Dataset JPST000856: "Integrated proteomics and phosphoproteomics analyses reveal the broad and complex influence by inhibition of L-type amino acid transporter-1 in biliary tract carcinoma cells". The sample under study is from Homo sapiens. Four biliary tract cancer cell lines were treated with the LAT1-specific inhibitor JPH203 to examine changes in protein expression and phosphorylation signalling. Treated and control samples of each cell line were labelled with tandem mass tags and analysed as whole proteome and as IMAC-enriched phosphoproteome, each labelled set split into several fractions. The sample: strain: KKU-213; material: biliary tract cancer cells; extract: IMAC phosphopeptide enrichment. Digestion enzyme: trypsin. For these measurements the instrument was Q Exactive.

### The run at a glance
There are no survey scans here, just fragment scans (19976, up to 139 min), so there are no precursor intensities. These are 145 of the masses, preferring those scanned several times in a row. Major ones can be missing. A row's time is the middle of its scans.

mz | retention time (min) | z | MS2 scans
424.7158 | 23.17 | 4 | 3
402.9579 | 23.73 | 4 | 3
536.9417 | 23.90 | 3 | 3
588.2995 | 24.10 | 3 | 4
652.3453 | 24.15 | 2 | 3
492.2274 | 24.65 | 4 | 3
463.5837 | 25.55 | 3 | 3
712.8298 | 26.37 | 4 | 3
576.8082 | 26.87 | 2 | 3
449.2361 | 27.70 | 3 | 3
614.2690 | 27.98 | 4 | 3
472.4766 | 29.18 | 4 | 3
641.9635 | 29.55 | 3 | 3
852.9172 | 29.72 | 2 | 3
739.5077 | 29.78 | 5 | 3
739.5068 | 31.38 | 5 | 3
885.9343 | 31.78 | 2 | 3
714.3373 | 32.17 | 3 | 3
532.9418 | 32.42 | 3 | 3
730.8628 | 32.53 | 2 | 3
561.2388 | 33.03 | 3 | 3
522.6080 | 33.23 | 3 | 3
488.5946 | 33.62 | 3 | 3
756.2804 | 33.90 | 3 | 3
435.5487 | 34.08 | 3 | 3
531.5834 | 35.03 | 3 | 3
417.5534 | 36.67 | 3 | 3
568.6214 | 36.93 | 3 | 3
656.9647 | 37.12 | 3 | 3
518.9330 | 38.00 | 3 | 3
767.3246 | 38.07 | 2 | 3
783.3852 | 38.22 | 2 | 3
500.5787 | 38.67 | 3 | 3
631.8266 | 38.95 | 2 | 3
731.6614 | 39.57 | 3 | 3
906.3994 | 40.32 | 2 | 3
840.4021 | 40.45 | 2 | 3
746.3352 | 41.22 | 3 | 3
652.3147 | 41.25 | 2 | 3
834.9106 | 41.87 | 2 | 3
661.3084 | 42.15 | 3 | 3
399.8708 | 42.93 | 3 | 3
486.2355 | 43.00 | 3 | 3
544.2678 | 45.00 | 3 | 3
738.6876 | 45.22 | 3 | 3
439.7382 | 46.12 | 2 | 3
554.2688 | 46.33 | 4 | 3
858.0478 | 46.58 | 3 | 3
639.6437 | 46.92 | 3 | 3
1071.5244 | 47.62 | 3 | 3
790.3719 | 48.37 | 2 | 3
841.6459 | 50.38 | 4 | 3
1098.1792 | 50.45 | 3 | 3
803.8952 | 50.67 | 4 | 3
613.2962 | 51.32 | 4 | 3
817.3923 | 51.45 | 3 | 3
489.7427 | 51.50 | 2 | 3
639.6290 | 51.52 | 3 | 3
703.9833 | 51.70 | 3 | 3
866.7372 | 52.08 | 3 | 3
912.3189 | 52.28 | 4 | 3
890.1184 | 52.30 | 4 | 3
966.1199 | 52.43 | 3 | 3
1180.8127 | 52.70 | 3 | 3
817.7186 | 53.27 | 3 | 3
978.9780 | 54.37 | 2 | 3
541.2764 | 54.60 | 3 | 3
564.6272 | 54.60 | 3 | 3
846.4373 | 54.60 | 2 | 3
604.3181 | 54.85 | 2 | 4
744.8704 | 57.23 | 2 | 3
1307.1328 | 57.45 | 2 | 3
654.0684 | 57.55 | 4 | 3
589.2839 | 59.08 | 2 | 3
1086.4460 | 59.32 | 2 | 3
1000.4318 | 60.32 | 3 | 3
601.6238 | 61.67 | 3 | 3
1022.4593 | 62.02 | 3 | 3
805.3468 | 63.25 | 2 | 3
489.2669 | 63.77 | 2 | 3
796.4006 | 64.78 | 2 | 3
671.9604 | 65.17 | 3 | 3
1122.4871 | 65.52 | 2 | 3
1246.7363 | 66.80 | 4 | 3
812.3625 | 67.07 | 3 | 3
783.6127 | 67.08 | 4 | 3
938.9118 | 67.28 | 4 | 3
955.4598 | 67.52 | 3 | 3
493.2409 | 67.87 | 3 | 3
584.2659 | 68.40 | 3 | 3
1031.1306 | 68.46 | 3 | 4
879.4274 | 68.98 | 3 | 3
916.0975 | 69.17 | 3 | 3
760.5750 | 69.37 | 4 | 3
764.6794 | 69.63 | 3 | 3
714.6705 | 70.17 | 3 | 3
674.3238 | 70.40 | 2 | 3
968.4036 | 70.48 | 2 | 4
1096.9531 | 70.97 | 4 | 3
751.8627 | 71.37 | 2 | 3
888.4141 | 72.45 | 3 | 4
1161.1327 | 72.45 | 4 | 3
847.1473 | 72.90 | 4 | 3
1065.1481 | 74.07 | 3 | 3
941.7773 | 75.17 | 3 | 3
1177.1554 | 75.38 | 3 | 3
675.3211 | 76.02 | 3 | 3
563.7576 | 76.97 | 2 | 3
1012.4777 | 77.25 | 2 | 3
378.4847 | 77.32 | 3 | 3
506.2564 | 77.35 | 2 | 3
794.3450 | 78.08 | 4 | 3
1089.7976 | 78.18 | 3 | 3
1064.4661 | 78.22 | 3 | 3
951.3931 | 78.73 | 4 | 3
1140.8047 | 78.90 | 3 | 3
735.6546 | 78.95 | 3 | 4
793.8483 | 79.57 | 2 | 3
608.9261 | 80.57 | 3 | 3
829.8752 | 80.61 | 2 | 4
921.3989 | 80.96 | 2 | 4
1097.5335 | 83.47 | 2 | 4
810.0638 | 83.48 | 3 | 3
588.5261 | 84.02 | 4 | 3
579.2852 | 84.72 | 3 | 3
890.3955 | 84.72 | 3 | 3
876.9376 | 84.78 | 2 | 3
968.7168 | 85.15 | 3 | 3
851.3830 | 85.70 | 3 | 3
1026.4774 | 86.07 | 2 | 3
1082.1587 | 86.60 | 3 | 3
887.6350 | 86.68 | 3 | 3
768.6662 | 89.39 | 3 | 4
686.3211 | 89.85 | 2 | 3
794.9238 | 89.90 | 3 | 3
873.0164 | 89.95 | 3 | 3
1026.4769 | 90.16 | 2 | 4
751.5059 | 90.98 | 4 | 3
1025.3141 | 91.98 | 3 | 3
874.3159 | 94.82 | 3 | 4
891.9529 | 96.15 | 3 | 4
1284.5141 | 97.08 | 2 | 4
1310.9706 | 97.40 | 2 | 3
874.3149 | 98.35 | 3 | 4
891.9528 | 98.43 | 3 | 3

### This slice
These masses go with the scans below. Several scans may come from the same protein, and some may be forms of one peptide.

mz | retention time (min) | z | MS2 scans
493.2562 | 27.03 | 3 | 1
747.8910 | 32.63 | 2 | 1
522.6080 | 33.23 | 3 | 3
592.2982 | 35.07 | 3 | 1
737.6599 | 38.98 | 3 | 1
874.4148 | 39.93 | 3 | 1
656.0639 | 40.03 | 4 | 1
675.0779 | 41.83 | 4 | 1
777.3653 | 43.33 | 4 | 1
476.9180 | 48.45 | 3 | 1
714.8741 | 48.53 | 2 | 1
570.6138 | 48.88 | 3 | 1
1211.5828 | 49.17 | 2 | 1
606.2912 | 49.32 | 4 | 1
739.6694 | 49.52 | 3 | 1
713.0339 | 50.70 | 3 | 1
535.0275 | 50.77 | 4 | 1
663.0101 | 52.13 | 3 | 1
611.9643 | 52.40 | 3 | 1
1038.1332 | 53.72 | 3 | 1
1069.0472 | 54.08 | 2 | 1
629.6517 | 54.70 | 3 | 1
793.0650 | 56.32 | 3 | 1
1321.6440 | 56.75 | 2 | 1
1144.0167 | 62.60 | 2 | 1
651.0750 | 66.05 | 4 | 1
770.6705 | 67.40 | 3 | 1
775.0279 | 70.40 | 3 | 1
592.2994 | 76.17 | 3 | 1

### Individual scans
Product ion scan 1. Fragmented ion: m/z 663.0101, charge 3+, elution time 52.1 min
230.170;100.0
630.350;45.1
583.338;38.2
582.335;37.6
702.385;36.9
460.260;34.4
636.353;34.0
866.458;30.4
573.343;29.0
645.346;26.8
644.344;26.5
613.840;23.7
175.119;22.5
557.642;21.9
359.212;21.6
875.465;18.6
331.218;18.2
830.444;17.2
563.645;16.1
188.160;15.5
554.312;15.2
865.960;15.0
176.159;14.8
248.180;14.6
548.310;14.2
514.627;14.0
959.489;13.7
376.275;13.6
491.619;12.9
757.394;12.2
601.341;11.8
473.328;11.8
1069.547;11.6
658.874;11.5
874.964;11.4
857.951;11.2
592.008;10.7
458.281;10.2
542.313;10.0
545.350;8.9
Top candidate: [TMT6plex]-ETIEQEK[TMT6plex]RS[Phospho]EIS
P(correct): 85%
Close rivals: [TMT6plex]-ETIEQEK[TMT6plex]RSEIS[Phospho], 15%
Same sequence; the site is what is uncertain.
Protein: Thymosin beta-10 (TMSB10, P63313)
Annotation (best match):
230.17,intact tag
331.22,a1+
359.21,b1+
460.26,b2+
545.35,a3+
573.34,b3+
630.35,precursor-H3PO4+++
658.87,b7++
702.39,b4+
830.44,b5+
959.49,b6+

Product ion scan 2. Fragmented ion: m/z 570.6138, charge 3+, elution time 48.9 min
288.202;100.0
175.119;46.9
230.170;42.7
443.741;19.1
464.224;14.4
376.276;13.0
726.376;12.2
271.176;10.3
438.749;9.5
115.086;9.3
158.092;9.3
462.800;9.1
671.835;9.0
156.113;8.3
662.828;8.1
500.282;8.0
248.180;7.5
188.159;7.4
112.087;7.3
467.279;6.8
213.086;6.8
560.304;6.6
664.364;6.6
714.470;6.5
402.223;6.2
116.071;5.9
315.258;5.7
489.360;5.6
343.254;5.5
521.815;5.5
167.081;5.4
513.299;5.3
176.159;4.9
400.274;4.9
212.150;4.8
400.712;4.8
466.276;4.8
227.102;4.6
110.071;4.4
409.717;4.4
Top candidate: [TMT6plex]-LGC[Carbamidomethyl]SRT[Phospho]PEPDIR
P(correct): 95%
Close rivals: none
Protein: Adiponectin receptor protein 2 (ADIPOR2, Q86V24)
Annotation:
112.09,imm. R-NH3
158.09,y1-NH3+
175.12,y1+
213.09,int(PD)
227.10,int(PE)
230.17,intact tag
271.18,y2-NH3+
288.20,y2+
315.26,a1+
343.25,b1+
400.27,b2+
402.22,b5++
443.74,b6-H3PO4++
500.28,y4+
560.30,b3+
662.83,b10-H3PO4++
726.38,y6+

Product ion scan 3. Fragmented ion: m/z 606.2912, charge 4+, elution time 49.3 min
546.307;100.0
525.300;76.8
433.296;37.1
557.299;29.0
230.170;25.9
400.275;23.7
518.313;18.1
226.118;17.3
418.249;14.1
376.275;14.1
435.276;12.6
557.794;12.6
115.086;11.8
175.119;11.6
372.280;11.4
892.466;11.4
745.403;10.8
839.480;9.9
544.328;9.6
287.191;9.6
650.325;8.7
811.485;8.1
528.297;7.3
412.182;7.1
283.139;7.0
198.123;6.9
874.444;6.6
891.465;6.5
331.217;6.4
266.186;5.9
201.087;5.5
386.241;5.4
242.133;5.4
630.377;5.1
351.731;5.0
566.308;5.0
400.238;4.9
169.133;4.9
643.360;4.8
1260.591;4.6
Top candidate: [TMT6plex]-TSQPPVPQGEAEEDS[Phospho]QGK[TMT6plex]
P(correct): 99%
Close rivals: none
Protein: General transcription factor 3C polypeptide 1 (GTF3C1, Q12789)
Annotation:
198.12,int(QP-CO)
201.09,int(EA)
226.12,int(QP)
230.17,intact tag
283.14,int(PQG)
331.22,b1+
376.28,y1+
400.24,b2-H2O+
412.18,int(PQGE)
418.25,b2+
433.30,y2+
518.31,a3+
528.30,b3-H2O+
544.33,y3-NH3+
546.31,b3+
630.38,y4-H3PO4+
643.36,b4+
745.40,y5-H3PO4+
811.49,a6+
839.48,b6+
874.44,y6-H3PO4+
1260.59,y10-H3PO4+

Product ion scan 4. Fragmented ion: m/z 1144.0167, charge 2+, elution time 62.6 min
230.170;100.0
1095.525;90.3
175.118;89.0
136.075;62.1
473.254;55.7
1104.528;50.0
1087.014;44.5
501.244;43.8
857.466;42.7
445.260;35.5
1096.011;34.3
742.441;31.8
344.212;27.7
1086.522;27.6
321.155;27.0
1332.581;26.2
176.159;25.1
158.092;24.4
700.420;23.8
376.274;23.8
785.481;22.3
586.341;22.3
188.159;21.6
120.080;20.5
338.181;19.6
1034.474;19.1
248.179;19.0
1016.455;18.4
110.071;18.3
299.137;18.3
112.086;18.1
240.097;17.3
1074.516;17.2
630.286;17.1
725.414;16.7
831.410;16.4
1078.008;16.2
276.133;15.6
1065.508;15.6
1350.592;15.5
Top candidate: [TMT6plex]-NELRDS[Phospho]TEQFQEYYR
P(correct): 55%
Close rivals: [TMT6plex]-NELRDST[Phospho]EQFQEYYR, 45%
Same sequence; the site is what is uncertain.
Protein: WD repeat-containing protein 47 (WDR47, O94967)
Annotation (best match):
112.09,imm. R-NH3
120.08,imm. F
136.08,imm. Y
158.09,y1-NH3+
175.12,y1+
230.17,intact tag
276.13,int(QF)
321.16,y2-NH3+
338.18,y2+
344.21,b1+
445.26,a2+
473.25,b2+
501.24,y3+
586.34,b3+
630.29,y4+
725.41,b4-NH3+
742.44,b4+
857.47,b5+
1332.58,y10-H3PO4+

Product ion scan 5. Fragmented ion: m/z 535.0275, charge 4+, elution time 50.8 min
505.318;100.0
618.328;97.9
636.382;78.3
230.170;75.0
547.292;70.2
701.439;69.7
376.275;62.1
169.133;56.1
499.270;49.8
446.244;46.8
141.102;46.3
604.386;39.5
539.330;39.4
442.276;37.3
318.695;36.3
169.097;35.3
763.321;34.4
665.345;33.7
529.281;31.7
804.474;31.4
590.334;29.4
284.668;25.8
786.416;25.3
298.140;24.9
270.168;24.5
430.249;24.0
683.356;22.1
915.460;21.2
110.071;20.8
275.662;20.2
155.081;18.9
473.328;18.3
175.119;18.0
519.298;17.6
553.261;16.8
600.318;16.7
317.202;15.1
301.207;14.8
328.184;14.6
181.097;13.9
Top candidate: [TMT6plex]-SETAPAETAT[Phospho]PAPVEK[TMT6plex]
P(correct): 85%
Close rivals: [TMT6plex]-SETAPAET[Phospho]ATPAPVEK[TMT6plex], 15%
Same sequence; the site is what is uncertain.
Protein: Histone H1.5 (H1-5, P16401)
Annotation (best match):
141.10,int(AP-CO)
169.10,int(AP)
230.17,intact tag
298.14,int(PAE)
317.20,b1+
376.28,y1+
446.24,b2+
505.32,y2+
519.30,a3+
529.28,b3-H2O+
547.29,b3+
590.33,a4+
600.32,b4-H2O+
604.39,y3+
618.33,b4+
701.44,y4+
786.42,b6+
915.46,b7+

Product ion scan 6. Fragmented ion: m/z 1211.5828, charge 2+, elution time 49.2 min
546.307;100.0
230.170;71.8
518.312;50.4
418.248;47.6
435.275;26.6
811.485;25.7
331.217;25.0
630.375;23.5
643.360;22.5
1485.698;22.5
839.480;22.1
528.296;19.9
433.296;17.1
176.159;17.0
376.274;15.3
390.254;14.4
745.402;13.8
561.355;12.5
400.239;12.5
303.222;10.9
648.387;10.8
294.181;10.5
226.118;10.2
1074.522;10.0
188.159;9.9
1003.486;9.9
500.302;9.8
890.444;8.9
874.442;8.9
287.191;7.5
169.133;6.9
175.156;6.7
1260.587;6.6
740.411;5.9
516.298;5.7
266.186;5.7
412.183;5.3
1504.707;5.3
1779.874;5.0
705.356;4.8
Same neutral mass as scan 3, in a different charge state and at about the same time. Recurring here: that scan's b1+, b2+, b3+, b4+, b6+, y1+ and y2+.
Top candidate: [TMT6plex]-TSQPPVPQGEAEEDS[Phospho]QGK[TMT6plex]
P(correct): 99%
Close rivals: none
Protein: General transcription factor 3C polypeptide 1 (GTF3C1, Q12789)
Annotation:
226.12,int(QP)
230.17,intact tag
294.18,int(PPV)
303.22,a1+
331.22,b1+
376.27,y1+
390.25,a2+
400.24,b2-H2O+
412.18,int(PQGE)
418.25,b2+
433.30,y2+
518.31,a3+
528.30,b3-H2O+
546.31,b3+
561.36,y3+
630.38,y4-H3PO4+
643.36,b4+
740.41,b5+
745.40,y5-H3PO4+
811.49,a6+
839.48,b6+
874.44,y6-H3PO4+
1003.49,y7-H3PO4+
1074.52,y8-H3PO4+
1260.59,y10-H3PO4+
1485.70,y12-H3PO4+

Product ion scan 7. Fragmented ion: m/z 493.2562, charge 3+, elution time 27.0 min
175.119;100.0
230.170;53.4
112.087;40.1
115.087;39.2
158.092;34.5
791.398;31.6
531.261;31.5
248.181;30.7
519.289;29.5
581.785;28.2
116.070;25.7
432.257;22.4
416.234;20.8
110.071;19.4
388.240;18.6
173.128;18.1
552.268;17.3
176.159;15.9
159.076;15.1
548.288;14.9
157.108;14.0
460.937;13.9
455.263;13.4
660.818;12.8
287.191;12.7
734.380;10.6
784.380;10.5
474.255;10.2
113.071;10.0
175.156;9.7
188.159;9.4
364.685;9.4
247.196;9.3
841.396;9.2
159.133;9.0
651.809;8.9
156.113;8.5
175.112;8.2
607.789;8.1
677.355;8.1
Top candidate: [TMT6plex]-GEDRGGGTSGSLR
P(correct): 99%
Close rivals: none
Protein: Nipped-B-like protein (NIPBL, Q6KC79)
Annotation:
112.09,imm. R-NH3
157.11,y1-H2O+
158.09,y1-NH3+
159.08,int(GT)
175.12,y1+
230.17,intact tag
287.19,b1+
388.24,a2+
416.23,b2+
432.26,y4+
474.26,y10++
519.29,y5+
531.26,b3+
552.27,b10++
677.36,y7+
734.38,y8+
784.38,b6-NH3+
791.40,y9+
841.40,b7-NH3+

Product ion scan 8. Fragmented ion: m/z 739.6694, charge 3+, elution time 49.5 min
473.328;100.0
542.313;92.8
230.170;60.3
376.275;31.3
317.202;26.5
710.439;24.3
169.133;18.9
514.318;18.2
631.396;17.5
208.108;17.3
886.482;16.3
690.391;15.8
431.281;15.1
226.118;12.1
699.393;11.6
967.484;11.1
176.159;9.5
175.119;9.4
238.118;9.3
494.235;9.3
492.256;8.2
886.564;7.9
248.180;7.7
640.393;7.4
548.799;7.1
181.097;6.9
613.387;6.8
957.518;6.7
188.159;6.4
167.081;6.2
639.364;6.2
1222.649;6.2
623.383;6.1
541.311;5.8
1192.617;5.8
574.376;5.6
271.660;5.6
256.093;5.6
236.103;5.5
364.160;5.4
Top candidate: [TMT6plex]-SPQPVC[Carbamidomethyl]S[Phospho]PAGS[Phospho]EGTPK[TMT6plex]
P(correct): 90%
Close rivals: none
Protein: Nipped-B-like protein (NIPBL, Q6KC79)
Annotation:
226.12,int(PQ)
230.17,intact tag
317.20,b1+
376.28,y1+
473.33,y2+
514.32,a3+
542.31,b3+
574.38,y3+
613.39,y4-H2O+
631.40,y4+
639.36,b4+
886.48,y7-H3PO4+
957.52,y8-H3PO4+
967.48,b7-H3PO4+

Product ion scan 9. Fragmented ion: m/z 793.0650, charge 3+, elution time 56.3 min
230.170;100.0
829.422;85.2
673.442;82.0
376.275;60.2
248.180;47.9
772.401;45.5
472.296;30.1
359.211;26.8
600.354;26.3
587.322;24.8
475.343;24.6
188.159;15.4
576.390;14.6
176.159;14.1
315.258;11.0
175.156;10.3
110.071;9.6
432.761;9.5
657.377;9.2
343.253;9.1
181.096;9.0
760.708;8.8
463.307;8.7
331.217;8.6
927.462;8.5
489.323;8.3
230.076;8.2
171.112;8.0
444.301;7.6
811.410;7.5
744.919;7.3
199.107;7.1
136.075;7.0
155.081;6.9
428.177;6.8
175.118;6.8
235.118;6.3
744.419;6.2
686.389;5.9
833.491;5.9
Top candidate: [TMT6plex]-ELQGDGPPSS[Phospho]PTNDPTVK[TMT6plex]
P(correct): 70%
Close rivals: [TMT6plex]-ELQGDGPPS[Phospho]SPTNDPTVK[TMT6plex], 15%; [TMT6plex]-ELQGDGPPSSPT[Phospho]NDPTVK[TMT6plex], 15%
Same sequence; the site is what is uncertain.
Protein: Chromodomain-helicase-DNA-binding protein 3 (CHD3, Q12873)
Annotation (best match):
155.08,int(GP)
171.11,int(PT-CO)
181.10,int(PT-H2O)
199.11,int(PT)
230.08,int(ND)
230.17,intact tag
331.22,a1+
359.21,b1+
376.28,y1+
428.18,int(PTND)
444.30,a2+
472.30,b2+
475.34,y2+
576.39,y3+
600.35,b3+
657.38,b4+
673.44,y4+
772.40,b5+
811.41,b6-H2O+
829.42,b6+

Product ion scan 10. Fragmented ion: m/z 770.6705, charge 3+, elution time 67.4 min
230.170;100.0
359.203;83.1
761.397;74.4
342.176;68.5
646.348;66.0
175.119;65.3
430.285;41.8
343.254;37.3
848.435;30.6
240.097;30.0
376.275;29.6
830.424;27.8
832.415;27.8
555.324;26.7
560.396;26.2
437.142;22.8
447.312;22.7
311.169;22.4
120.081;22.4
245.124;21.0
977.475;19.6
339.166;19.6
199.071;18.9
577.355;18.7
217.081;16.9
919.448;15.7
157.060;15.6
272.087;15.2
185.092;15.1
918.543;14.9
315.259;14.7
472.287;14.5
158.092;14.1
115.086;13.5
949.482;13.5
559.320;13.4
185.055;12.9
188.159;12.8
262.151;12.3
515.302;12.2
Top candidate: [TMT6plex]-LSFS[Phospho]DSESDNSADSSLPSR
P(correct): 80%
Close rivals: [TMT6plex]-LSFSDS[Phospho]ESDNSADSSLPSR, 15%
Same sequence; the site is what is uncertain.
Protein: Protein ENL (MLLT1, Q03111)
Annotation (best match):
120.08,imm. F
158.09,y1-NH3+
175.12,y1+
185.09,int(PS)
199.07,int(SE-H2O)
217.08,int(SE)
230.17,intact tag
245.12,y2-NH3+
262.15,y2+
315.26,a1+
342.18,y3-NH3+
343.25,b1+
359.20,y3+
430.29,b2+
472.29,y4+
559.32,y5+
577.36,b3+
646.35,y6+
761.40,b5-H3PO4+
832.42,y8+
848.44,b6-H3PO4+
919.45,y9+
977.48,b7-H3PO4+

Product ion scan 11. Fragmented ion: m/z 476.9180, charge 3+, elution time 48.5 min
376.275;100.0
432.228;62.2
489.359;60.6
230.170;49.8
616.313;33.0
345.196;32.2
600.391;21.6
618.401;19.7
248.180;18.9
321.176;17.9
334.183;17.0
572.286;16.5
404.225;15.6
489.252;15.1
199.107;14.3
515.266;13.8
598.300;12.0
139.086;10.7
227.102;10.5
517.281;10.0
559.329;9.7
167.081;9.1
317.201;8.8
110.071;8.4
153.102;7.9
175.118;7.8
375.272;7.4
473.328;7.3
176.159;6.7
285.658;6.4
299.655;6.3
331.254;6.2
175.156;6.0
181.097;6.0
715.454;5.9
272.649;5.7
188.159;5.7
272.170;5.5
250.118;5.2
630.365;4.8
Top candidate: [TMT6plex]-DSTT[Phospho]PEIK[TMT6plex]
P(correct): 75%
Close rivals: [TMT6plex]-DST[Phospho]TPEIK[TMT6plex], 20%
Same sequence; the site is what is uncertain.
Protein: Probable RNA-binding protein 19 (RBM19, Q9Y4C8)
Annotation (best match):
199.11,int(PE-CO)
227.10,int(PE)
230.17,intact tag
317.20,a1+
345.20,b1+
376.28,y1+
432.23,b2+
489.36,y2+
515.27,b3-H2O+
600.39,y3-H2O+
616.31,b4-H3PO4+
618.40,y3+
715.45,y4+

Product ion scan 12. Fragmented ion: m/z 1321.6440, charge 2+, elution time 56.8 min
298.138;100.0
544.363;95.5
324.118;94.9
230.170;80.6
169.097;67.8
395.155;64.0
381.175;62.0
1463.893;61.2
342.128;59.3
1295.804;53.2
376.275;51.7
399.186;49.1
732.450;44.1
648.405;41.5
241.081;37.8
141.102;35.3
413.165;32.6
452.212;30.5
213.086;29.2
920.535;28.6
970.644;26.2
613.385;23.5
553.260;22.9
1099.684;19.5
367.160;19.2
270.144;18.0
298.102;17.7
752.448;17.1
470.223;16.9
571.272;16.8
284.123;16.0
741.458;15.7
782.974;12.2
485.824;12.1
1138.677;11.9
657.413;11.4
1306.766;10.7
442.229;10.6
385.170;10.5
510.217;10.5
Top candidate: [Acetyl]-SET[Phospho]APAETATPAPVEK[TMT6plex]S[Phospho]PAK[TMT6plex]
P(correct): 55%
Close rivals: [Acetyl]-S[Phospho]ETAPAETATPAPVEK[TMT6plex]S[Phospho]PAK[TMT6plex], 25%; [Acetyl]-SETAPAET[Phospho]ATPAPVEK[TMT6plex]S[Phospho]PAK[TMT6plex], 15%
Same sequence; the site is what is uncertain.
Protein: Histone H1.5 (H1-5, P16401)
Annotation (best match):
230.17,intact tag
241.08,b2-H2O+
270.14,int(ATP)
298.14,int(PAE)
342.13,b3-H3PO4+
376.28,y1+
399.19,int(PAET)
413.17,b4-H3PO4+
470.22,int(PAETA)
510.22,b5-H3PO4+
544.36,y3+
571.27,int(PAETAT)
613.39,y4-H3PO4+
732.45,y10-H3PO4++
782.97,y11-H3PO4++
970.64,y5-H3PO4+
1099.68,y6-H3PO4+
1295.80,y8-H3PO4+
1463.89,y10-H3PO4+

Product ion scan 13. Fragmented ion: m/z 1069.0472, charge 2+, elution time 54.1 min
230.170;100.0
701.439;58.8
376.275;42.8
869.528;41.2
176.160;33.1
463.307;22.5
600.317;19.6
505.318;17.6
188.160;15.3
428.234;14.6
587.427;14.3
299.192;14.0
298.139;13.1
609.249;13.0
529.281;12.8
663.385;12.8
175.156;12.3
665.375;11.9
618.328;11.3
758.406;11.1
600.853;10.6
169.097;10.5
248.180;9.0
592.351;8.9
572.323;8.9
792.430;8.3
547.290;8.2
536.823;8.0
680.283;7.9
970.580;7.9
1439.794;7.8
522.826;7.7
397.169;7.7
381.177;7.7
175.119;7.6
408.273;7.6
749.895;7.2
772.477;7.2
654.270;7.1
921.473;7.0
The same neutral mass as scan 5, in a different charge state, but 3 min later. A modification may sit on another residue here, which would move the fragments between the two sites. Shared peaks include that scan's y1+, y2+ and y4+.
Top candidate: [TMT6plex]-S[Phospho]ETAPAETATPAPVEK[TMT6plex]
P(correct): 99%
Close rivals: none
Protein: Histone H1.5 (H1-5, P16401)
Annotation:
230.17,intact tag
298.14,int(PAE)
376.28,y1+
397.17,b1+
428.23,b2-H3PO4+
505.32,y2+
529.28,b3-H3PO4+
600.32,b4-H3PO4+
609.25,b3-H2O+
680.28,b4-H2O+
701.44,y4+
772.48,y5+
869.53,y6+
970.58,y7+
1439.79,y12+

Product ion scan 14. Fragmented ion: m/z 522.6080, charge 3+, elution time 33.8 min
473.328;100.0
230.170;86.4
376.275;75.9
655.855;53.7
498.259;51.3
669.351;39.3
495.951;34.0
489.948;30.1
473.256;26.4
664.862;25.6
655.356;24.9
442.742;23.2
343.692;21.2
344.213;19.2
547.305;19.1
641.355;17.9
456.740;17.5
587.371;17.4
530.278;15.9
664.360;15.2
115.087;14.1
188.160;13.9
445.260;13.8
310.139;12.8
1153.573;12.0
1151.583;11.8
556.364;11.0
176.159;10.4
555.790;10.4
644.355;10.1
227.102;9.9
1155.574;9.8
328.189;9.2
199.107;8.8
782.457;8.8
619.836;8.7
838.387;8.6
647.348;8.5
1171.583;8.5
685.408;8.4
Top candidate: [TMT6plex]-NEGRPET[Phospho]PK[TMT6plex]
P(correct): 99%
Close rivals: none
Protein: Nipped-B-like protein (NIPBL, Q6KC79)
Annotation:
199.11,int(PE-CO)
227.10,int(PE)
230.17,intact tag
343.69,b4++
344.21,b1+
376.28,y1+
445.26,a2+
456.74,b6++
473.26,b2+
473.33,y2+
489.95,precursor-H3PO4+++
498.26,b7-H3PO4++
530.28,b3+
556.36,y3-H3PO4+
669.35,b4-NH3+
685.41,y4-H3PO4+
782.46,y5-H3PO4+

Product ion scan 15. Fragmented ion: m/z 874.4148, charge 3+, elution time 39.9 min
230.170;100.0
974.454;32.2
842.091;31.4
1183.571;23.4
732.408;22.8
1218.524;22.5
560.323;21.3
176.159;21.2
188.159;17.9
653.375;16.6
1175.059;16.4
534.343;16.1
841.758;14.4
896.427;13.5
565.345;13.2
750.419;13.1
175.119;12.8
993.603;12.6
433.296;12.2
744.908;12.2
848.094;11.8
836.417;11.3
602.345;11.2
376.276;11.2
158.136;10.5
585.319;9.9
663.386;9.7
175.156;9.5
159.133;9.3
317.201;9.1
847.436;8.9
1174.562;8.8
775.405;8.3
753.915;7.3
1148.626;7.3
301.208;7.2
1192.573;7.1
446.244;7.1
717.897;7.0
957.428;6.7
Top candidate: [TMT6plex]-SERPC[Carbamidomethyl]DEDK[TMT6plex]TDS[Phospho]ETGK[TMT6plex]
P(correct): 90%
Close rivals: [TMT6plex]-SERPC[Carbamidomethyl]DEDK[TMT6plex]T[Phospho]DSETGK[TMT6plex], 10%
Same sequence; the site is what is uncertain.
Protein: Zinc finger protein 280C (ZNF280C, Q8ND82)
Annotation (best match):
230.17,intact tag
317.20,b1+
376.28,y1+
433.30,y2+
446.24,b2+
534.34,y3+
585.32,b3-NH3+
602.35,b3+
653.38,y8-H3PO4++
663.39,y4+
732.41,y5-H3PO4+
775.41,y10-H3PO4++
841.76,precursor-H3PO4+++
842.09,precursor-H3PO4+++ isotope
847.44,y6-H3PO4+
896.43,b11++
957.43,b6-NH3+
974.45,b6+
1218.52,b8+

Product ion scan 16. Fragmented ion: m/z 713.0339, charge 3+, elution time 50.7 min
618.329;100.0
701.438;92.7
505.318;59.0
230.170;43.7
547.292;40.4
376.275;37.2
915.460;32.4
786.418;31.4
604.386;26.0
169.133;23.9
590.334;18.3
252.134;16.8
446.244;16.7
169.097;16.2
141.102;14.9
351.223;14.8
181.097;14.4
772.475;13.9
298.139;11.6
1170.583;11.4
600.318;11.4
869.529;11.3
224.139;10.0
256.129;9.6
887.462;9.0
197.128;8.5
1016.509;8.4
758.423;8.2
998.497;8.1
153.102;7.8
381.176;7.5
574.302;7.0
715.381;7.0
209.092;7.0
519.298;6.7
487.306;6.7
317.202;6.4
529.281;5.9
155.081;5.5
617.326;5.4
The same neutral mass as scan 13, in a different charge state, but 3 min earlier. A modification may sit on another residue here, which would move the fragments between the two sites. Recurring here: scan 13's y1+, y2+, y4+, y5+ and y6+.
Top candidate: [TMT6plex]-SETAPAETAT[Phospho]PAPVEK[TMT6plex]
P(correct): 98%
Close rivals: none
Protein: Histone H1.5 (H1-5, P16401)
Annotation:
141.10,int(AP-CO)
169.10,int(AP)
169.13,int(PV-CO)
197.13,int(PV)
230.17,intact tag
298.14,int(PAE)
317.20,b1+
351.22,y4++
376.28,y1+
446.24,b2+
487.31,y2-H2O+
505.32,y2+
519.30,a3+
529.28,b3-H2O+
547.29,b3+
590.33,a4+
600.32,b4-H2O+
604.39,y3+
618.33,b4+
701.44,y4+
715.38,b5+
758.42,a6+
772.48,y5+
786.42,b6+
869.53,y6+
887.46,a7+
915.46,b7+
998.50,b8-H2O+
1016.51,b8+
1170.58,b10-H3PO4+

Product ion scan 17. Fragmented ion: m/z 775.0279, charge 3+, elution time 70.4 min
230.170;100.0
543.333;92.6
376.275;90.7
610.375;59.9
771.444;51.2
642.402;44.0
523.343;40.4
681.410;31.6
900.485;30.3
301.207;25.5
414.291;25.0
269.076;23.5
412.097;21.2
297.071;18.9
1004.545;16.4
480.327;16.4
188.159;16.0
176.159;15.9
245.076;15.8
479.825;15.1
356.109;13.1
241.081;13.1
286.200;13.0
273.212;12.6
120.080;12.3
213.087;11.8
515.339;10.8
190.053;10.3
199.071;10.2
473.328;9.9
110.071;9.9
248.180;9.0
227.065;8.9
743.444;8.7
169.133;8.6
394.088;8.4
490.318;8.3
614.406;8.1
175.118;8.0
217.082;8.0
Top candidate: [TMT6plex]-ALEVEES[Phospho]NSEDEASFK[TMT6plex] picked at isotope +1
P(correct): 50%
Close rivals: [TMT6plex]-ALEVEESNS[Phospho]EDEASFK[TMT6plex] picked at isotope +1, 35%; [TMT6plex]-ALEVEESN[Deamidated]S[Phospho]EDEASFK[TMT6plex], 15%
Protein: Protein ENL (MLLT1, Q03111)
Annotation (best match):
120.08,imm. F
199.07,int(SE-H2O)
217.08,int(SE)
227.07,int(ED-H2O)
230.17,intact tag
245.08,int(ED)
273.21,a1+
301.21,b1+
376.28,y1+
414.29,b2+
515.34,a3+
523.34,y2+
543.33,b3+
610.38,y3+
614.41,a4+
642.40,b4+
681.41,y4+
743.44,a5+
771.44,b5+
900.49,b6+

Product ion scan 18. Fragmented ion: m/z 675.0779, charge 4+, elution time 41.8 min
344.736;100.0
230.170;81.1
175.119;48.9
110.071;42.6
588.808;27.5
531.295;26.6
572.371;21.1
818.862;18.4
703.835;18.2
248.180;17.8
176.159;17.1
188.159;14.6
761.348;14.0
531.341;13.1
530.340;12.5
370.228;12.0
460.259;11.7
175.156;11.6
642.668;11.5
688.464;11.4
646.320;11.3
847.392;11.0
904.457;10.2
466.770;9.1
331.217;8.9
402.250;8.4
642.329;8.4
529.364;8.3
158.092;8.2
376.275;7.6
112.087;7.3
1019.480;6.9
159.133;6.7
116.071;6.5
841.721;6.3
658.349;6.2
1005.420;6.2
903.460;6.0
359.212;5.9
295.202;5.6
Top candidate: unassigned

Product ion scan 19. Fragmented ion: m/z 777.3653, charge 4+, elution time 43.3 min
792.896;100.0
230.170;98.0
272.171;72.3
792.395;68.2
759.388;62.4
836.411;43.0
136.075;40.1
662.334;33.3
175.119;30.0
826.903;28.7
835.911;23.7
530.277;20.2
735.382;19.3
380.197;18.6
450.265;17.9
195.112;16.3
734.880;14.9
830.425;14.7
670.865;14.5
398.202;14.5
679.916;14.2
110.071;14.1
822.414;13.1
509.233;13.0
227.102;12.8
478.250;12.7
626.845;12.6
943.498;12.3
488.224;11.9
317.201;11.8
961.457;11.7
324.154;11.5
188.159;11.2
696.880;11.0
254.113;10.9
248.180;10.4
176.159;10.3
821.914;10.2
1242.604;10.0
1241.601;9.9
Top candidate: [TMT6plex]-PQARPLEGSSSEDSPPEGQAPPSHS[Phospho]PR
P(correct): 90%
Close rivals: none
Protein: General transcription factor 3C polypeptide 1 (GTF3C1, Q12789)
Annotation:
110.07,imm. H
175.12,y1+
195.11,int(PP)
227.10,int(PE)
230.17,intact tag
272.17,y2+
324.15,int(PPE)
380.20,y7-H3PO4++
478.25,y4-H3PO4+
509.23,int(PPEGQ)
626.85,b10++
662.33,y6-H3PO4+
734.88,b12++
735.38,b12++ isotope
759.39,y7-H3PO4+
792.40,b13++
792.90,b13++ isotope
826.90,b14-H2O++
830.43,y8-H3PO4+
835.91,b14++
836.41,b14++ isotope
1241.60,y12-H3PO4+
1242.60,y12-H3PO4+ isotope

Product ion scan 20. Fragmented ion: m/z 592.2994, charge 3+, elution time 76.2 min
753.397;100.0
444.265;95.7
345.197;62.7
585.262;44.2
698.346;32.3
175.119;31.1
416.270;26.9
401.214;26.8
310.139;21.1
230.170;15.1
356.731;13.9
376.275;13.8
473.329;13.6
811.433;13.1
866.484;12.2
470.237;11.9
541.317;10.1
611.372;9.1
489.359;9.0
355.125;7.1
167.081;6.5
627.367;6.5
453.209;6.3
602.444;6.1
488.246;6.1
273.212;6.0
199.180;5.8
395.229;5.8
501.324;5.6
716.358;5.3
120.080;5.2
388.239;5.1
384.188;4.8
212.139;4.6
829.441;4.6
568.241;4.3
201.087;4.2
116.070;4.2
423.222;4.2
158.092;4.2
Top candidate: [TMT6plex]-DVPPDILLDS[Phospho]PER
P(correct): 99%
Close rivals: none
Protein: Nipped-B-like protein (NIPBL, Q6KC79)
Annotation:
158.09,y1-NH3+
175.12,y1+
230.17,intact tag
310.14,int(PPD)
345.20,b1+
384.19,y3-NH3+
401.21,y3+
416.27,a2+
423.22,int(PPDI)
444.27,b2+
470.24,y4-H3PO4+
541.32,b3+
585.26,y5-H3PO4+
698.35,y6-H3PO4+
753.40,b5+
811.43,y7-H3PO4+
866.48,b6+

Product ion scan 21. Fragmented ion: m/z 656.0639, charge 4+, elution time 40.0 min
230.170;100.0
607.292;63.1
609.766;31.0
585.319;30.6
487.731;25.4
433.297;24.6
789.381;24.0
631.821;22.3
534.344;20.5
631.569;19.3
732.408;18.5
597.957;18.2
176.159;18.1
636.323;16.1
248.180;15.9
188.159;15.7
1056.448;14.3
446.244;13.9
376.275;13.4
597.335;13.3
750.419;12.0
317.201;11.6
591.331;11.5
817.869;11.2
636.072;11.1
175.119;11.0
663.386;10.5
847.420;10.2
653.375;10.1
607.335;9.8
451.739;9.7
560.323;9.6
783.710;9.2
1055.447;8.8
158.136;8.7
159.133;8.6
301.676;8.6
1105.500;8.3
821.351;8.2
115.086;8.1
Same neutral mass as scan 15, in a different charge state and at about the same time. Shared peaks include scan 15's b1+, b2+, y1+, y2+, y3+ and y4+.
Top candidate: [TMT6plex]-SERPC[Carbamidomethyl]DEDK[TMT6plex]TDS[Phospho]ETGK[TMT6plex]
P(correct): 60%
Close rivals: [TMT6plex]-SERPC[Carbamidomethyl]DEDK[TMT6plex]T[Phospho]DSETGK[TMT6plex], 35%
Same sequence; the site is what is uncertain.
Protein: Zinc finger protein 280C (ZNF280C, Q8ND82)
Annotation (best match):
230.17,intact tag
301.68,b3++
317.20,b1+
376.28,y1+
433.30,y2+
446.24,b2+
487.73,b6++
534.34,y3+
585.32,b3-NH3+
597.96,b11+++
609.77,b8++
631.57,precursor-H3PO4++++
631.82,precursor-H3PO4++++ isotope
653.38,y8-H3PO4++
663.39,y4+
732.41,y5-H3PO4+

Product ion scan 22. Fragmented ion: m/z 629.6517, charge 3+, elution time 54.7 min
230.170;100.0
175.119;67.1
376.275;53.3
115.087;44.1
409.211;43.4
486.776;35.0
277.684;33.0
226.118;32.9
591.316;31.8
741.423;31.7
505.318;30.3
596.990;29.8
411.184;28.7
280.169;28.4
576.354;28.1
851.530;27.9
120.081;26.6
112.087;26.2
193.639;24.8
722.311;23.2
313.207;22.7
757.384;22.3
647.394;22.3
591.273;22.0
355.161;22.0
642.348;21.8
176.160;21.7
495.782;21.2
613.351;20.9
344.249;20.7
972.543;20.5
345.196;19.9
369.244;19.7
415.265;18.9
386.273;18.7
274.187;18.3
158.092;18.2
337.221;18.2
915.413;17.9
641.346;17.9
Top candidate: [TMT6plex]-RVS[Phospho]FGVDEEERVR
P(correct): 99%
Close rivals: none
Protein: MICOS complex subunit MIC25 (CHCHD6, Q9BRQ6)
Annotation:
112.09,imm. R-NH3
120.08,imm. F
158.09,y1-NH3+
175.12,y1+
193.64,b1++
230.17,intact tag
274.19,y2+
277.68,b3-H3PO4++
280.17,y4++
386.27,b1+
409.21,y6++
486.78,b7-H3PO4++
596.99,precursor-H3PO4+++
915.41,y7-NH3+
972.54,b7-H3PO4+

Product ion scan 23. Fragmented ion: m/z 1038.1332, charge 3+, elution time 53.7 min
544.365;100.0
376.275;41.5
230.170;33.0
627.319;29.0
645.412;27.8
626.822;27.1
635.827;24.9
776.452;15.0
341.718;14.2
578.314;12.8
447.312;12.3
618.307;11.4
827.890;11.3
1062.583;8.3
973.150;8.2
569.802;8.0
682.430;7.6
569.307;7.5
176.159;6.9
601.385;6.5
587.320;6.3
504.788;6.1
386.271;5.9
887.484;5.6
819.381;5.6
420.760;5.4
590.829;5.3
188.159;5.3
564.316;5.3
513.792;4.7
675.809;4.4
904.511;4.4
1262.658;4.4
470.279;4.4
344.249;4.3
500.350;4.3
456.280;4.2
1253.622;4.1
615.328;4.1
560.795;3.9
Top candidate: [TMT6plex]-RRAS[Phospho]WASENGET[Phospho]DAEGTQMTPAK[TMT6plex] picked at isotope +1
P(correct): 85%
Close rivals: [TMT6plex]-RRASWAS[Phospho]EN[Deamidated]GET[Phospho]DAEGTQMTPAK[TMT6plex], 10%
Protein: General transcription factor 3C polypeptide 1 (GTF3C1, Q12789)
Annotation (best match):
230.17,intact tag
341.72,b4-H3PO4++
376.28,y1+
386.27,b1+
447.31,y2+
470.28,b6-H3PO4++
513.79,b7-H3PO4++
544.37,y3+
578.31,b8-H3PO4++
645.41,y4+
675.81,b9-NH3++
682.43,b4-H3PO4+
776.45,y5+
887.48,y6-NH3+
904.51,y6+
1062.58,y8+
1262.66,y10+

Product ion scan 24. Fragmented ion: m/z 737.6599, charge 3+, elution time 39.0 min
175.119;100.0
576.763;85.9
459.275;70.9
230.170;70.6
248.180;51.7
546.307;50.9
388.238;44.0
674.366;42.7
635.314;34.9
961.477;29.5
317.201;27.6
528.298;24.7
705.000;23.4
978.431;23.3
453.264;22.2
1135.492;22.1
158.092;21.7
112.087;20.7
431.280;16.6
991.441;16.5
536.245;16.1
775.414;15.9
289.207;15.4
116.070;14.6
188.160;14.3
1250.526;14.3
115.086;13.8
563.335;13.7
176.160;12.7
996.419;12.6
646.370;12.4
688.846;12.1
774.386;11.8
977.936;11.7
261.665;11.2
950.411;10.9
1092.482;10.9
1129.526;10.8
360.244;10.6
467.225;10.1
Top candidate: [TMT6plex]-SAASQTADGSGC[Carbamidomethyl]RVS[Phospho]YER
P(correct): 95%
Close rivals: none
Protein: Rap guanine nucleotide exchange factor 1 (RAPGEF1, Q13905)
Annotation:
112.09,imm. R-NH3
158.09,y1-NH3+
175.12,y1+
230.17,intact tag
289.21,a1+
317.20,b1+
360.24,a2+
388.24,b2+
431.28,a3+
459.28,b3+
467.23,y3+
528.30,b4-H2O+
536.25,y4-H3PO4+
546.31,b4+
576.76,y10-H3PO4++
635.31,y5-H3PO4+
646.37,a5+
674.37,b5+
705.00,precursor-H3PO4+++
775.41,b6+
961.48,b8+

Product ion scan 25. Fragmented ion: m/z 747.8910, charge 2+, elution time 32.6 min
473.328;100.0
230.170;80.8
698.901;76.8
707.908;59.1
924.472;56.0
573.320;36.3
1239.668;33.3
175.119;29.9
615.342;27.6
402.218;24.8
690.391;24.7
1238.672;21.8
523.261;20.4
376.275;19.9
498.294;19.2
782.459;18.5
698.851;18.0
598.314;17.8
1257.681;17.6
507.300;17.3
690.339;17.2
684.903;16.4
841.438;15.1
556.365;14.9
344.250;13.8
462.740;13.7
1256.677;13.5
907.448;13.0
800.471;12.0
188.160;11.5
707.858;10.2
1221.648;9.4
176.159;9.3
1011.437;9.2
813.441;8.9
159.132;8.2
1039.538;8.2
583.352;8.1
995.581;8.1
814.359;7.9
Top candidate: [TMT6plex]-GDGRPET[Phospho]PK[TMT6plex]
P(correct): 99%
Close rivals: none
Protein: Nipped-B-like protein (NIPBL, Q6KC79)
Annotation:
230.17,intact tag
376.28,y1+
402.22,b2+
462.74,b7-H3PO4++
473.33,y2+
498.29,y7-H3PO4++
556.37,y3-H3PO4+
598.31,b4-NH3+
615.34,b4+
698.90,precursor-H3PO4++
782.46,y5-H3PO4+
813.44,a6+
841.44,b6+
924.47,b7-H3PO4+
995.58,y7-H3PO4+

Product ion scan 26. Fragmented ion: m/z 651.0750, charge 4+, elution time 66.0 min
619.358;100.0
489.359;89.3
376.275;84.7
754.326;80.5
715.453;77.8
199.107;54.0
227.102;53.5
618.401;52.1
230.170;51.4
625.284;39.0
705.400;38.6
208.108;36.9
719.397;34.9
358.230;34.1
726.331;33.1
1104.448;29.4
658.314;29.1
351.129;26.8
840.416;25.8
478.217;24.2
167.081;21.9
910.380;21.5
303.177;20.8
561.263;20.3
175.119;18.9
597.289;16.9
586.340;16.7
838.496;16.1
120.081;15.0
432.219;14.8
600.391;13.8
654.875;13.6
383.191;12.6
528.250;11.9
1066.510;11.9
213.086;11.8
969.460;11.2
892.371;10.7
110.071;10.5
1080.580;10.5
Top candidate: [TMT6plex]-GEAVLRPGLDAEPELS[Phospho]PEEQR
P(correct): 98%
Close rivals: none
Protein: Protein cholesin (CHLSN, Q9BRJ6)
Annotation:
175.12,y1+
230.17,intact tag
303.18,y2+
383.19,int(PGLD)
432.22,y3+
561.26,y4+
586.34,b4+
619.36,b10++
654.88,b11++
658.31,y5+
719.40,b12++
838.50,b6-NH3+
840.42,y7-H3PO4+
969.46,y8-H3PO4+
1066.51,y9-H3PO4+

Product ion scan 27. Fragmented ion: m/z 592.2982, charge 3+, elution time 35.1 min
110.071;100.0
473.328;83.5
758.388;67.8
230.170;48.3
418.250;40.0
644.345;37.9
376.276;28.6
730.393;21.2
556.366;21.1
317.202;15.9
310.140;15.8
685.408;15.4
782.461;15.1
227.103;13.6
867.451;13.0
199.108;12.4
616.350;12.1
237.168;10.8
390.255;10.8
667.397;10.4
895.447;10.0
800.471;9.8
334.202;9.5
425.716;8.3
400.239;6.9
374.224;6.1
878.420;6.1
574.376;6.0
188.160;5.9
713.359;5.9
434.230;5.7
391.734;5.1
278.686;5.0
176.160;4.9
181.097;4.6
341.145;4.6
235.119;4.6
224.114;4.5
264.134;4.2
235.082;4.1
Top candidate: [TMT6plex]-STPENHPET[Phospho]PK[TMT6plex]
P(correct): 99%
Close rivals: none
Protein: Nipped-B-like protein (NIPBL, Q6KC79)
Annotation:
110.07,imm. H
181.10,int(TP-H2O)
199.11,int(TP)
227.10,int(PE)
230.17,intact tag
235.12,int(HP)
237.17,y2++
278.69,y3-H3PO4++
317.20,b1+
341.15,int(PEN)
376.28,y1+
390.26,a2+
391.73,y5-H3PO4++
400.24,b2-H2O+
418.25,b2+
473.33,y2+
556.37,y3-H3PO4+
616.35,a4+
644.35,b4+
685.41,y4-H3PO4+
730.39,a5+
758.39,b5+
782.46,y5-H3PO4+
867.45,a6+
878.42,b6-NH3+
895.45,b6+

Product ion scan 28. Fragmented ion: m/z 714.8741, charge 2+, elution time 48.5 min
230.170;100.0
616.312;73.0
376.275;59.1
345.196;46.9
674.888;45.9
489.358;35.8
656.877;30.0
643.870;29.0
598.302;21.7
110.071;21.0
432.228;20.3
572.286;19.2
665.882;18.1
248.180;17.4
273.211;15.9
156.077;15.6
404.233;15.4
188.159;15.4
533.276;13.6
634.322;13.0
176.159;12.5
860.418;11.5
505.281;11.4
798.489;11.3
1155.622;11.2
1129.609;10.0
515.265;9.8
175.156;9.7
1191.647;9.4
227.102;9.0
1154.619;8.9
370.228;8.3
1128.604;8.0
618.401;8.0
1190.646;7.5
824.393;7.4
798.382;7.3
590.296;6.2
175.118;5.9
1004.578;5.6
Top candidate: [TMT6plex]-DSTT[Phospho]PEIK[TMT6plex]
P(correct): 99%
Close rivals: none
Protein: Probable RNA-binding protein 19 (RBM19, Q9Y4C8)
Annotation:
227.10,int(PE)
230.17,intact tag
345.20,b1+
376.28,y1+
404.23,a2+
432.23,b2+
489.36,y2+
505.28,a3+
515.27,b3-H2O+
533.28,b3+
616.31,b4-H3PO4+
618.40,y3+
665.88,precursor-H3PO4++
798.49,y5-H3PO4+

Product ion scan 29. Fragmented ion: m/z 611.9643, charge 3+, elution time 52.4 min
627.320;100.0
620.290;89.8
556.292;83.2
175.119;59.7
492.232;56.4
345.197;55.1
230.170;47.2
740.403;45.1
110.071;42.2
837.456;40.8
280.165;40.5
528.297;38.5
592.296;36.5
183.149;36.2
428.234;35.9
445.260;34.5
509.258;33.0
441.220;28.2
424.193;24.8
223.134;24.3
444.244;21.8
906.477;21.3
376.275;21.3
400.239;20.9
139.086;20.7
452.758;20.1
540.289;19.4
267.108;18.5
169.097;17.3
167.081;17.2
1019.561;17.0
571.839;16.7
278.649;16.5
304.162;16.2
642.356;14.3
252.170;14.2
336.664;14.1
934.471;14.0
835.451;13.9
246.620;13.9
Top candidate: [TMT6plex]-DM[Oxidation]QPLS[Phospho]PISVHER
P(correct): 99%
Close rivals: none
Protein: Retinoblastoma-like protein 1 (RBL1, P28749)
Annotation:
110.07,imm. H
175.12,y1+
230.17,intact tag
267.11,int(HE)
304.16,y2+
345.20,b1+
424.19,y3-NH3+
428.23,b2-CH4SO+
441.22,y3+
492.23,b2+
540.29,y4+
556.29,b3-CH4SO+
592.30,a3+
620.29,b3+
627.32,y5+
740.40,y6+
837.46,y7+
906.48,y8-H3PO4+
1019.56,y9-H3PO4+

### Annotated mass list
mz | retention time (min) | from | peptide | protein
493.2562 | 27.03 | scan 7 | [TMT6plex]-GEDRGGGTSGSLR | NIPBL
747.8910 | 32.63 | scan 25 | [TMT6plex]-GDGRPET[Phospho]PK[TMT6plex] | NIPBL
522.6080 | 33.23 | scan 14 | [TMT6plex]-NEGRPET[Phospho]PK[TMT6plex] | NIPBL
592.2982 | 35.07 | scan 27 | [TMT6plex]-STPENHPET[Phospho]PK[TMT6plex] | NIPBL
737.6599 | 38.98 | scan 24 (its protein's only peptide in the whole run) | [TMT6plex]-SAASQTADGSGC[Carbamidomethyl]RVS[Phospho]YER | RAPGEF1 (rests on one peptide)
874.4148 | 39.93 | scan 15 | [TMT6plex]-SERPC[Carbamidomethyl]DEDK[TMT6plex]TDS[Phospho]ETGK[TMT6plex] (site uncertain) | ZNF280C
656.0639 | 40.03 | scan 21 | [TMT6plex]-SERPC[Carbamidomethyl]DEDK[TMT6plex]TDS[Phospho]ETGK[TMT6plex] (site uncertain) | ZNF280C
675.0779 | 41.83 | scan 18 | unlabelled | -
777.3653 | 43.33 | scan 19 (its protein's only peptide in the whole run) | [TMT6plex]-PQARPLEGSSSEDSPPEGQAPPSHS[Phospho]PR | GTF3C1 (rests on one peptide)
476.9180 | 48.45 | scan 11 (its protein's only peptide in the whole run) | [TMT6plex]-DSTT[Phospho]PEIK[TMT6plex] (site uncertain) | RBM19 (rests on one peptide)
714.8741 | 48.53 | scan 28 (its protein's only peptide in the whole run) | [TMT6plex]-DSTT[Phospho]PEIK[TMT6plex] | RBM19 (rests on one peptide)
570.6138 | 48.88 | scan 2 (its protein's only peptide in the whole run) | [TMT6plex]-LGC[Carbamidomethyl]SRT[Phospho]PEPDIR | ADIPOR2 (rests on one peptide)
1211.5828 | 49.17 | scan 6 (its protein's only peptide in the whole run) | [TMT6plex]-TSQPPVPQGEAEEDS[Phospho]QGK[TMT6plex] | GTF3C1 (rests on one peptide)
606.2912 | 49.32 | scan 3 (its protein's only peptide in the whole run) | [TMT6plex]-TSQPPVPQGEAEEDS[Phospho]QGK[TMT6plex] | GTF3C1 (rests on one peptide)
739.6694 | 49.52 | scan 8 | [TMT6plex]-SPQPVC[Carbamidomethyl]S[Phospho]PAGS[Phospho]EGTPK[TMT6plex] | NIPBL
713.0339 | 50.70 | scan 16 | [TMT6plex]-SETAPAETAT[Phospho]PAPVEK[TMT6plex] | H1-5
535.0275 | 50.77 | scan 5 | [TMT6plex]-SETAPAETAT[Phospho]PAPVEK[TMT6plex] (site uncertain) | H1-5
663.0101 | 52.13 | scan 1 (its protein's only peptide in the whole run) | [TMT6plex]-ETIEQEK[TMT6plex]RS[Phospho]EIS (site uncertain) | TMSB10 (rests on one peptide)
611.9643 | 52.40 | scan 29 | [TMT6plex]-DM[Oxidation]QPLS[Phospho]PISVHER | RBL1
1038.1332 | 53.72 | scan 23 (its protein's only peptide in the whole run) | [TMT6plex]-RRAS[Phospho]WASENGET[Phospho]DAEGTQMTPAK[TMT6plex] picked at isotope +1 (modification uncertain) | GTF3C1 (rests on one peptide)
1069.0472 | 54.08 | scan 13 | [TMT6plex]-S[Phospho]ETAPAETATPAPVEK[TMT6plex] | H1-5
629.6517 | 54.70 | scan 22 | [TMT6plex]-RVS[Phospho]FGVDEEERVR | CHCHD6
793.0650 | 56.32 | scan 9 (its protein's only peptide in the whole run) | [TMT6plex]-ELQGDGPPSS[Phospho]PTNDPTVK[TMT6plex] (site uncertain) | CHD3 (rests on one peptide)
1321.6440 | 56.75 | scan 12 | [Acetyl]-SET[Phospho]APAETATPAPVEK[TMT6plex]S[Phospho]PAK[TMT6plex] (site uncertain) | H1-5
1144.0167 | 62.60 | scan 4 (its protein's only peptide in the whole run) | [TMT6plex]-NELRDS[Phospho]TEQFQEYYR (site uncertain) | WDR47 (rests on one peptide)
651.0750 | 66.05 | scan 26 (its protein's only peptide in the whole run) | [TMT6plex]-GEAVLRPGLDAEPELS[Phospho]PEEQR | CHLSN (rests on one peptide)
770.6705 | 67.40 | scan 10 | [TMT6plex]-LSFS[Phospho]DSESDNSADSSLPSR (site uncertain) | MLLT1
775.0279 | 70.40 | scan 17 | [TMT6plex]-ALEVEES[Phospho]NSEDEASFK[TMT6plex] picked at isotope +1 (modification uncertain) | MLLT1
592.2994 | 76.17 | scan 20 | [TMT6plex]-DVPPDILLDS[Phospho]PER | NIPBL

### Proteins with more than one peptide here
- Scans 3, 6, 19 and 23: 3 peptides of General transcription factor 3C polypeptide 1 (GTF3C1, Q12789). These scans cover residues 725-742, 1832-1858 and 1862-1884 of its 2109 residues.
- Scans 5, 12, 13 and 16: 2 peptides of Histone H1.5 (H1-5, P16401). These scans cover residues 2-21 of its 226 residues.
- Scans 7, 8, 14, 20, 25 and 27: 6 peptides of Nipped-B-like protein (NIPBL, Q6KC79). These scans cover residues 274-289, 309-321, 591-601, 729-737, 751-759 and 2674-2686 of its 2804 residues.
- Scans 10 and 17: 2 peptides of Protein ENL (MLLT1, Q03111). These scans cover residues 353-368 and 437-455 of its 559 residues.